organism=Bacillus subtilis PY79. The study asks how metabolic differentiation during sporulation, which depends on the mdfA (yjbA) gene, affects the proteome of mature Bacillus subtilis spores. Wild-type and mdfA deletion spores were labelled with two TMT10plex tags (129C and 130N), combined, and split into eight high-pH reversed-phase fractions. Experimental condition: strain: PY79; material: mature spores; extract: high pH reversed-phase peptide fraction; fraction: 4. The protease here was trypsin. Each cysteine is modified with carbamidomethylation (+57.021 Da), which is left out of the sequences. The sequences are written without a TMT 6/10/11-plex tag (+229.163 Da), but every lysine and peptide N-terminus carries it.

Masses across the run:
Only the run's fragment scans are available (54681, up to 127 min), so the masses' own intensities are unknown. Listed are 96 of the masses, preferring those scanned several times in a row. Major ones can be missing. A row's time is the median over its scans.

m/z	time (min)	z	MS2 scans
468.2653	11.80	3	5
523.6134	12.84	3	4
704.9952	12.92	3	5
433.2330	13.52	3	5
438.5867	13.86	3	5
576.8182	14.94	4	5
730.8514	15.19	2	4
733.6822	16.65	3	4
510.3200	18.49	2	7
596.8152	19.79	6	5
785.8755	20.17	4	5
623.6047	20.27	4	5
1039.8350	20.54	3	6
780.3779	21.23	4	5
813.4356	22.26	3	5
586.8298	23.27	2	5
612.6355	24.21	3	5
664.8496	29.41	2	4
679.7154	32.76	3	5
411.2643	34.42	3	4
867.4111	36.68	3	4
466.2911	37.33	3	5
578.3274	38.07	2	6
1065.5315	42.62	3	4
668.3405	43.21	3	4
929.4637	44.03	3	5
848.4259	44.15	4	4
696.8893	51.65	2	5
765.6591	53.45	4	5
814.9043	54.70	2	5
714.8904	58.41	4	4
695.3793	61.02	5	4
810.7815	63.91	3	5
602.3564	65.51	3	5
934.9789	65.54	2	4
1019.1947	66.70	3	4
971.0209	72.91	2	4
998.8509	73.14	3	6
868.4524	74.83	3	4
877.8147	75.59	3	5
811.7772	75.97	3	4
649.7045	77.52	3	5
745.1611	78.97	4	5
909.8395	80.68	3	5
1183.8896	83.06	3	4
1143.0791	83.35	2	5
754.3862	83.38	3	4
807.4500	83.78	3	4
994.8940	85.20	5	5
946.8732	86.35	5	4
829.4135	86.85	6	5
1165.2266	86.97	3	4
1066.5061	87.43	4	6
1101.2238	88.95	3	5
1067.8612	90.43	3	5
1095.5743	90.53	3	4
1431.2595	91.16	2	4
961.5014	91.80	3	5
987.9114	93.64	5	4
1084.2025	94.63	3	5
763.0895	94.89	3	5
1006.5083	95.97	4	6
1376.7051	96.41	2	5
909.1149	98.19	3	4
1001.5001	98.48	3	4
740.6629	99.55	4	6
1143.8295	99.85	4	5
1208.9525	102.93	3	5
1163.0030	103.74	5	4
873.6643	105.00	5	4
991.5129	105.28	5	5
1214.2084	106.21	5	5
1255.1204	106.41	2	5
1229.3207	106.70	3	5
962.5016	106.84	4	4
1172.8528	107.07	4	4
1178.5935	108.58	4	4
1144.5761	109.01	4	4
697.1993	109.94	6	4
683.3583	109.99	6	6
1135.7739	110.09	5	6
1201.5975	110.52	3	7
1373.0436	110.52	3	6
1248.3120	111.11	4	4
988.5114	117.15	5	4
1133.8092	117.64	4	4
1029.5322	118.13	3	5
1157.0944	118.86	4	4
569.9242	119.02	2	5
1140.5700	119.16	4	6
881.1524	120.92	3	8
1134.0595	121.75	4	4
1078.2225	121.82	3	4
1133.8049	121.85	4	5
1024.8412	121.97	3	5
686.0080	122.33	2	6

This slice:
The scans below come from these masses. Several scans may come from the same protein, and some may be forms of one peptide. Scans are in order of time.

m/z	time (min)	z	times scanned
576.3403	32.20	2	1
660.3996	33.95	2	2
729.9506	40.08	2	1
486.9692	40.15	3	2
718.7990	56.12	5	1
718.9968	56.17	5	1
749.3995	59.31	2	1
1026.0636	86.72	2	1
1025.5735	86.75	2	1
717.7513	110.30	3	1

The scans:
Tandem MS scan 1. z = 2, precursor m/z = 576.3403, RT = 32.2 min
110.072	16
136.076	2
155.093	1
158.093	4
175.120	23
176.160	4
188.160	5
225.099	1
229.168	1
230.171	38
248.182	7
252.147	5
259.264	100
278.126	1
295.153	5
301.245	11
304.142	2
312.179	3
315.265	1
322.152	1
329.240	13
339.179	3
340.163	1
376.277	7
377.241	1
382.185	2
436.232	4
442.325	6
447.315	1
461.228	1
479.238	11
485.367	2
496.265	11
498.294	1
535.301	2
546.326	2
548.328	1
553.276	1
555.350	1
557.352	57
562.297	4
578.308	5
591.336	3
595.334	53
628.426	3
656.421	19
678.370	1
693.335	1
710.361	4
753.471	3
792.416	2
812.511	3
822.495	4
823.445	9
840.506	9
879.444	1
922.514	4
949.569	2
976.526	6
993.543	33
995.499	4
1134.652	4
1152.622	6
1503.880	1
Best match: VLDVPSHR
Match probability: 99%
Protein: Stage III sporulation protein AG (spoIIIAG, P49784)
Assigned peaks: 110.072 = imm H | 158.093 = y1-17 | 175.120 = y1 | 225.099 = int. SH | 230.171 = intact tag | 295.153 = y2-17 | 301.245 = a1 | 304.142 = int. PSH-18 | 312.179 = y2 | 322.152 = int. PSH | 329.240 = b1 | 382.185 = y3-17 | 442.325 = b2 | 479.238 = y4-17 | 496.265 = y4 | 557.352 = b3 | 578.308 = y5-17 | 595.334 = y5 | 628.426 = a4 | 656.421 = b4 | 693.335 = y6-17 | 710.361 = y6 | 753.471 = b5 | 812.511 = a6 | 822.495 = b6-18 | 823.445 = y7 | 840.506 = b6

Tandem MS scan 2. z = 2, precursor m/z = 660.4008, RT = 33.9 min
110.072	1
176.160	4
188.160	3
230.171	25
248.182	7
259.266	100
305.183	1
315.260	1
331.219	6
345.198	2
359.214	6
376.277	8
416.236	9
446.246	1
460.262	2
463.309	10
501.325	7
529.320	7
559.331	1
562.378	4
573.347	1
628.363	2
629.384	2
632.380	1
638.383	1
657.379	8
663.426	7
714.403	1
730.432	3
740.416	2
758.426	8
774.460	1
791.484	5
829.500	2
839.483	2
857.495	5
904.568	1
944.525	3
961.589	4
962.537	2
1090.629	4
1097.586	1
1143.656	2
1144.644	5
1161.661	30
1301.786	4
Best match: EGIQTVSK
Match probability: 99%
Protein: Uncharacterized protein YjaZ (yjaZ, O31596)
Assigned peaks: 230.171 = intact tag | 331.219 = a1 | 359.214 = b1 | 376.277 = y1 | 416.236 = b2 | 463.309 = y2 | 501.325 = a3 | 529.320 = b3 | 562.378 = y3 | 629.384 = a4 | 657.379 = b4 | 663.426 = y4 | 730.432 = a5 | 740.416 = b5-18 | 758.426 = b5 | 774.460 = y5-17 | 791.484 = y5 | 829.500 = a6 | 839.483 = b6-18 | 857.495 = b6 | 904.568 = y6 | 944.525 = b7 | 961.589 = y7

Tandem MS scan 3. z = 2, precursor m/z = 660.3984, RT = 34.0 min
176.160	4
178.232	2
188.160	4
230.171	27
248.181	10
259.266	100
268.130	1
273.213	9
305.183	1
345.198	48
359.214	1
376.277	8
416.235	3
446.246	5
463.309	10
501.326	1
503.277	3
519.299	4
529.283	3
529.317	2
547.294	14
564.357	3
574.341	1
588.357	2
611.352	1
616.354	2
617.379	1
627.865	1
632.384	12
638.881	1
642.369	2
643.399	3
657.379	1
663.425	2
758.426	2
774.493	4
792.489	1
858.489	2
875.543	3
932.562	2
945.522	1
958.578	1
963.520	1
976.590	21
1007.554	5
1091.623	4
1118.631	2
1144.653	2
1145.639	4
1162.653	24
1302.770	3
The same precursor as scan 2 and at about the same time. Recurring here: scan 2's b1, b2, b3, b4, b5, y1, y2 and y4.
Best match: EGIQTVSK
Match probability: 90%
Protein: Uncharacterized protein YjaZ (yjaZ, O31596)
Assigned peaks: 230.171 = intact tag | 359.214 = b1 | 376.277 = y1 | 416.235 = b2 | 463.309 = y2 | 501.326 = a3 | 529.317 = b3 | 657.379 = b4 | 663.425 = y4 | 758.426 = b5
Another precursor seems to contribute: NTTIPTSK, 2+, precursor 660.40. Ions: 564.357 = y3 | 774.493 = y5 | 875.543 = y6 | 976.590 = y7

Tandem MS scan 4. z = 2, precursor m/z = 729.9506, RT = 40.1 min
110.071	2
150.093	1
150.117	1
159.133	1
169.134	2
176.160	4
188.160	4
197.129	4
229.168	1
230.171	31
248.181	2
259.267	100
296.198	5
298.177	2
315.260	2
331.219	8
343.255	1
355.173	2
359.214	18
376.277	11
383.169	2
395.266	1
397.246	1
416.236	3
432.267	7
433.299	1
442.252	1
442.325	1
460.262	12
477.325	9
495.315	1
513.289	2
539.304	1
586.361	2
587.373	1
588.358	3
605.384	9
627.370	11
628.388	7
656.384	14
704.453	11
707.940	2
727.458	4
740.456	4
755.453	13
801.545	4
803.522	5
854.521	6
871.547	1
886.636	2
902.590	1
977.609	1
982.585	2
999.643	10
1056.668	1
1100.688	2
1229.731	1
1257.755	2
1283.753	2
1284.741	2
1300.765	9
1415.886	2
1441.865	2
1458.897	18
Best match: ETPVVVQTK
Match probability: 99%
Protein: Stage III sporulation protein AG (spoIIIAG, P49784)
Assigned peaks: 230.171 = intact tag | 296.198 = int. PVV | 298.177 = int. TPV | 331.219 = a1 | 359.214 = b1 | 376.277 = y1 | 395.266 = int. PVVV | 397.246 = int. TPVV | 432.267 = a2 | 442.252 = b2-18 | 460.262 = b2 | 477.325 = y2 | 539.304 = b3-18 | 587.373 = y3-18 | 588.358 = y3-17 | 605.384 = y3 | 628.388 = a4 | 656.384 = b4 | 704.453 = y4 | 727.458 = a5 | 755.453 = b5 | 803.522 = y5 | 854.521 = b6 | 902.590 = y6 | 982.585 = b7 | 999.643 = y7 | 1100.688 = y8 | 1458.897 = prec

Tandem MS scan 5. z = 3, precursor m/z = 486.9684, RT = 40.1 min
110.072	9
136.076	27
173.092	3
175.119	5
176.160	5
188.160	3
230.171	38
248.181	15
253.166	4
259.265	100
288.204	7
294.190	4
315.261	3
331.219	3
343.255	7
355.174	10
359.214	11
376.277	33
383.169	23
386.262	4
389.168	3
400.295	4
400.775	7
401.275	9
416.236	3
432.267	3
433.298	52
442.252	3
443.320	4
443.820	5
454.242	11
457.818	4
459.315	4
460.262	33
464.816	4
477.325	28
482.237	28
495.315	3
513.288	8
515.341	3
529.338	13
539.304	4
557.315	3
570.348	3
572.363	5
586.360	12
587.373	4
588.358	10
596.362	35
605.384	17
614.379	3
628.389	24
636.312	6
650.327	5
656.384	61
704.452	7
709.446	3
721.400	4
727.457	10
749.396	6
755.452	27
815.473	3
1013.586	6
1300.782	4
The same neutral mass as scan 4, at another charge and at about the same time. Shared peaks include that scan's b1, b2, b4, b5, y1, y2, y3 and y4.
Best match: ETPVVVQTK
Match probability: 99%
Protein: Stage III sporulation protein AG (spoIIIAG, P49784)
Assigned peaks: 230.171 = intact tag | 294.190 = y3-18^2 | 331.219 = a1 | 359.214 = b1 | 376.277 = y1 | 432.267 = a2 | 442.252 = b2-18 | 459.315 = y2-18 | 460.262 = b2 | 477.325 = y2 | 539.304 = b3-18 | 557.315 = b3 | 587.373 = y3-18 | 588.358 = y3-17 | 605.384 = y3 | 628.389 = a4 | 656.384 = b4 | 704.452 = y4 | 727.457 = a5 | 755.452 = b5

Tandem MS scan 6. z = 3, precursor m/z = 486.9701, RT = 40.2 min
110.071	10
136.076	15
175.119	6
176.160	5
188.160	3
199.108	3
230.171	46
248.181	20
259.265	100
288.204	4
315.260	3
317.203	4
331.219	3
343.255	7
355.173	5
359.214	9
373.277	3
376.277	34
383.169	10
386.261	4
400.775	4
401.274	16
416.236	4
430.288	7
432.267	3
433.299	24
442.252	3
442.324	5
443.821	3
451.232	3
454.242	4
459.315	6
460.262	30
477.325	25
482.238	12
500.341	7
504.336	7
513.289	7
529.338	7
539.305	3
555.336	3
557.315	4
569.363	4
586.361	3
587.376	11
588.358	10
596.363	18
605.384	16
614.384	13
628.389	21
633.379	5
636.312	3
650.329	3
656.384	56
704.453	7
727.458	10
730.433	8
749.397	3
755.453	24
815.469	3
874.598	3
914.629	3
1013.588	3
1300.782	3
The same neutral mass as scan 4, in a different charge state and at about the same time. Shared peaks include that scan's b1, b2, b4, b5, y1, y2, y3 and y4.
Best match: ETPVVVQTK
Match probability: 99%
Protein: Stage III sporulation protein AG (spoIIIAG, P49784)
Assigned peaks: 230.171 = intact tag | 331.219 = a1 | 359.214 = b1 | 376.277 = y1 | 432.267 = a2 | 442.252 = b2-18 | 459.315 = y2-18 | 460.262 = b2 | 477.325 = y2 | 539.305 = b3-18 | 557.315 = b3 | 587.376 = y3-18 | 588.358 = y3-17 | 605.384 = y3 | 628.389 = a4 | 656.384 = b4 | 704.453 = y4 | 727.458 = a5 | 755.453 = b5

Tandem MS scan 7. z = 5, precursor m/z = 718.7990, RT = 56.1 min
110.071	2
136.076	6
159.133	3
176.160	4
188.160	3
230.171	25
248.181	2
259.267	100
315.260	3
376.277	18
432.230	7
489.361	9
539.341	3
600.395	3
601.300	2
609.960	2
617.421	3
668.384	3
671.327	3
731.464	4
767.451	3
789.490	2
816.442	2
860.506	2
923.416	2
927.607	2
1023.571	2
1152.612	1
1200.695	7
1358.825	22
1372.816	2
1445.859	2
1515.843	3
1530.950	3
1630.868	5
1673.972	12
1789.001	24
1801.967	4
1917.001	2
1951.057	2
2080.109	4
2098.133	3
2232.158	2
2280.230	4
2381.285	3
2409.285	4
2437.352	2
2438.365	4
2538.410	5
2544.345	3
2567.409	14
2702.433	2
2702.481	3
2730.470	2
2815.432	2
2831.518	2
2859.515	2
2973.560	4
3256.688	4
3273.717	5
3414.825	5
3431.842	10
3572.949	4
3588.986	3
Best match: SDKPKDSIDDYEKEYENQLK
Match probability: 99%
Protein: Stage III sporulation protein AG (spoIIIAG, P49784)
Assigned peaks: 136.076 = imm Y | 230.171 = intact tag | 376.277 = y1 | 432.230 = b2 | 489.361 = y2 | 600.395 = y3-17 | 617.421 = y3 | 731.464 = y4 | 789.490 = b3 | 860.506 = y5 | 927.607 = int. DKPK | 1023.571 = y6 | 1152.612 = y7 | 1358.825 = b6 | 1445.859 = b7 | 1673.972 = b9 | 1789.001 = b10 | 1801.967 = y10 | 1917.001 = y11 | 2232.158 = y14 | 2438.365 = b13 | 2567.409 = b14 | 2702.481 = a15 | 2730.470 = b15 | 2831.518 = a16 | 2859.515 = b16 | 2973.560 = b17

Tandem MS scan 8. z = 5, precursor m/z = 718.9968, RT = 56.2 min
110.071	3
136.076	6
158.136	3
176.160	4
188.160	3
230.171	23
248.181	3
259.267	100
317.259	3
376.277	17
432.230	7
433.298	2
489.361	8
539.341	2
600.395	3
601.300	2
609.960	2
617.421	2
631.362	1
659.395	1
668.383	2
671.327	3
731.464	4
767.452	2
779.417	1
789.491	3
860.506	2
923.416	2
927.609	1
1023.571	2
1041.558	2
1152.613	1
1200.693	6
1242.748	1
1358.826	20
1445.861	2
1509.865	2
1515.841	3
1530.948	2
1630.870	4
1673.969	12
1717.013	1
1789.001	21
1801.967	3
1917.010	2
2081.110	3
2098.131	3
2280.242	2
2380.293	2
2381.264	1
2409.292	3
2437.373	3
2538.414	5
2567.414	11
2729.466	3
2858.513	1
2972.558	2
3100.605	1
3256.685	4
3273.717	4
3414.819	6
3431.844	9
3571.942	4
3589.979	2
Best match: SDKPKDSIDDYEKEYENQLK picked at isotope +1
Match probability: 99%
Protein: Stage III sporulation protein AG (spoIIIAG, P49784)
Assigned peaks: 136.076 = imm Y | 230.171 = intact tag | 376.277 = y1 | 432.230 = b2 | 489.361 = y2 | 600.395 = y3-17 | 617.421 = y3 | 731.464 = y4 | 779.417 = int. YEKE | 789.491 = b3 | 860.506 = y5 | 927.609 = int. DKPK | 1023.571 = y6 | 1152.613 = y7 | 1358.826 = b6 | 1445.861 = b7 | 1509.865 = y8 | 1673.969 = b9 | 1789.001 = b10 | 1801.967 = y10 | 1917.010 = y11 | 2081.110 = b12 | 2567.414 = b14 | 3589.979 = prec

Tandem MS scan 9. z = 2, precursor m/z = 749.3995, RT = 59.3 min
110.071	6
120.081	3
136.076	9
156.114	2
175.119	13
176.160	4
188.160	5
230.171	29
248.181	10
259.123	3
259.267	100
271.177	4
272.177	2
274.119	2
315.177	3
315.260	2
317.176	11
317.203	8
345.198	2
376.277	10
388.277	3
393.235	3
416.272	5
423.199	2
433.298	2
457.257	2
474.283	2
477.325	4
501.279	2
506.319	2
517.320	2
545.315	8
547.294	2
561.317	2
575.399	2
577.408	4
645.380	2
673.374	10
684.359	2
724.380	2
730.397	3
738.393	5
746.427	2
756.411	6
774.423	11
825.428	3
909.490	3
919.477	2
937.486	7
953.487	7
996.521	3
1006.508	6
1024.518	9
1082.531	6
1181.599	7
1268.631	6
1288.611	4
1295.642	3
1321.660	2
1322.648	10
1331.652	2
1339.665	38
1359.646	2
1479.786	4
Best match: SVEQTYSWLR
Match probability: 99%
Protein: Uncharacterized protein YjaZ (yjaZ, O31596)
Assigned peaks: 136.076 = imm Y | 175.119 = y1 | 230.171 = intact tag | 271.177 = y2-17 | 317.203 = b1 | 388.277 = a2 | 416.272 = b2 | 457.257 = y3-17 | 474.283 = y3 | 517.320 = a3 | 545.315 = b3 | 561.317 = y4 | 645.380 = a4 | 673.374 = b4 | 724.380 = y5 | 746.427 = a5 | 756.411 = b5-18 | 774.423 = b5 | 825.428 = y6 | 909.490 = a6 | 919.477 = b6-18 | 937.486 = b6 | 953.487 = y7 | 996.521 = a7 | 1006.508 = b7-18 | 1024.518 = b7 | 1082.531 = y8 | 1181.599 = y9

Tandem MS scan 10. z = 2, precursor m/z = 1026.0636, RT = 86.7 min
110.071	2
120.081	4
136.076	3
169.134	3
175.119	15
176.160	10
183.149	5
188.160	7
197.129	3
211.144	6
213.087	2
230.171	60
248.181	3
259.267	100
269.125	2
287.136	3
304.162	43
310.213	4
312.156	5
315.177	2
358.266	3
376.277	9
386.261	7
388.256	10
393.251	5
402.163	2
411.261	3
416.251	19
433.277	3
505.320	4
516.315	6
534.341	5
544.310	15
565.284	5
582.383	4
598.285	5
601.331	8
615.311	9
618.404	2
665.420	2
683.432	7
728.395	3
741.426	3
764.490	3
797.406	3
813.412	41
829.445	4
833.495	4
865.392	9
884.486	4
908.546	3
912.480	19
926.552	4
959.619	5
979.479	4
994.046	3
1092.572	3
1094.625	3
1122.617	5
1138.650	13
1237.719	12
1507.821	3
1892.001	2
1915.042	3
Best match: WQGPDVPIVTLPVDER picked at isotope +1
Match probability: 99%
Protein: Uncharacterized protein YjaZ (yjaZ, O31596)
Assigned peaks: 169.134 = int. VP-28 | 175.119 = y1 | 183.149 = int. PI-28 | 197.129 = int. VP | 211.144 = int. PI | 213.087 = int. PD | 230.171 = intact tag | 287.136 = y2-17 | 304.162 = y2 | 310.213 = int. VPI | 312.156 = int. PDV | 388.256 = a1 | 402.163 = y3-17 | 411.261 = int. PIVT | 416.251 = b1 | 516.315 = a2 | 544.310 = b2 | 598.285 = y5-17 | 601.331 = b3 | 615.311 = y5 | 728.395 = y6 | 813.412 = b5 | 829.445 = y7 | 884.486 = a6 | 912.480 = b6 | 1094.625 = a8 | 1122.617 = b8 | 1138.650 = y10 | 1237.719 = y11

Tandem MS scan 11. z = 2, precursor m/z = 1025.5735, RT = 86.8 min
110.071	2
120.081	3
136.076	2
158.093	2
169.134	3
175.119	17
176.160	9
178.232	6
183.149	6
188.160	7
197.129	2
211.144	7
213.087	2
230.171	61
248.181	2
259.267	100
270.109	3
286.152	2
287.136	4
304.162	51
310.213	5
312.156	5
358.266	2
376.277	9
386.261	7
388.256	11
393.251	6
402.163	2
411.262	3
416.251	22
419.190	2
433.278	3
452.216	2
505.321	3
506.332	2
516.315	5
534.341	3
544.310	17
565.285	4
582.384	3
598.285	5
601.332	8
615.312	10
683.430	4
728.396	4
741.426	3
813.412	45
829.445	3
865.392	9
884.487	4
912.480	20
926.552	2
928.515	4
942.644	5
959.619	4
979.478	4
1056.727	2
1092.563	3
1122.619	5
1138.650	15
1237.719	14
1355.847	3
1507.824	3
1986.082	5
Best match: WQGPDVPIVTLPVDER
Match probability: 90%
Protein: Uncharacterized protein YjaZ (yjaZ, O31596)
Assigned peaks: 158.093 = y1-17 | 169.134 = int. VP-28 | 175.119 = y1 | 183.149 = int. PI-28 | 197.129 = int. VP | 211.144 = int. PI | 213.087 = int. PD | 230.171 = intact tag | 270.109 = int. GPD | 286.152 = y2-18 | 287.136 = y2-17 | 304.162 = y2 | 310.213 = int. VPI | 312.156 = int. PDV | 388.256 = a1 | 402.163 = y3-17 | 411.262 = int. PIVT | 416.251 = b1 | 419.190 = y3 | 516.315 = a2 | 544.310 = b2 | 598.285 = y5-17 | 601.332 = b3 | 615.312 = y5 | 728.396 = y6 | 813.412 = b5 | 829.445 = y7 | 884.487 = a6 | 912.480 = b6 | 928.515 = y8 | 1122.619 = b8 | 1138.650 = y10 | 1237.719 = y11

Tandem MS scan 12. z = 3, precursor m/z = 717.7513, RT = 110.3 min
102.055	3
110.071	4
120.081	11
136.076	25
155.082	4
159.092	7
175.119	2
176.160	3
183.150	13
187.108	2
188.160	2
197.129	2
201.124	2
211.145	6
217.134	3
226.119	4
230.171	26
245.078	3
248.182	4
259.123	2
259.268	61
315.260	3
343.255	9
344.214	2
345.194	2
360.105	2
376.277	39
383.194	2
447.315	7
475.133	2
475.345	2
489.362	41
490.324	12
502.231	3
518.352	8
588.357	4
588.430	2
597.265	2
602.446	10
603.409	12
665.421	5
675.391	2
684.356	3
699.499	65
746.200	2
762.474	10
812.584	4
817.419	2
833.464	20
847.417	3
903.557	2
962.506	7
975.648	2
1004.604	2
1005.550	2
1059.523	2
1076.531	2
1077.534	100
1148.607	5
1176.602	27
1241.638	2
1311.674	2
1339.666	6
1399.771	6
Best match: IFIDDEDVYLPILK
Match probability: 99%
Protein: RsbT co-antagonist protein RsbRC (rsbRC, O31856)
Assigned peaks: 102.055 = imm E | 120.081 = imm F | 136.076 = imm Y | 183.150 = int. LP-28 | 211.145 = int. LP | 230.171 = intact tag | 245.078 = int. DE | 315.260 = a1 | 343.255 = b1 | 360.105 = int. DDE | 376.277 = y1 | 475.133 = int. DDED | 489.362 = y2 | 490.324 = b2 | 602.446 = y3 | 603.409 = b3 | 699.499 = y4 | 812.584 = y5 | 833.464 = b5 | 962.506 = b6 | 975.648 = y6 | 1059.523 = b7-18 | 1077.534 = b7 | 1148.607 = a8 | 1176.602 = b8 | 1311.674 = a9 | 1339.666 = b9

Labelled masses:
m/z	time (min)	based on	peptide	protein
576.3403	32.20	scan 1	VLDVPSHR	spoIIIAG
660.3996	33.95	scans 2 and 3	EGIQTVSK	yjaZ
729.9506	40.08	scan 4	ETPVVVQTK	spoIIIAG
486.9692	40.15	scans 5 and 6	ETPVVVQTK	spoIIIAG
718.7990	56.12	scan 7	SDKPKDSIDDYEKEYENQLK	spoIIIAG
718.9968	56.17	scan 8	SDKPKDSIDDYEKEYENQLK picked at isotope +1	spoIIIAG
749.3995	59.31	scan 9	SVEQTYSWLR	yjaZ
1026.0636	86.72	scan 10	WQGPDVPIVTLPVDER picked at isotope +1	yjaZ
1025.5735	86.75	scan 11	WQGPDVPIVTLPVDER	yjaZ
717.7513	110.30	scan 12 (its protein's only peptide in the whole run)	IFIDDEDVYLPILK	rsbRC (rests on one peptide)

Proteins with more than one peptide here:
- Scans 1, 4, 5, 6, 7 and 8: 3 peptides of Stage III sporulation protein AG (spoIIIAG, P49784). These scans cover residues 86-105, 172-180 and 210-217 of its 229 residues.
- Scans 2, 3, 9, 10 and 11: 3 peptides of Uncharacterized protein YjaZ (yjaZ, O31596). These scans cover residues 2-11, 53-60 and 81-96 of its 261 residues.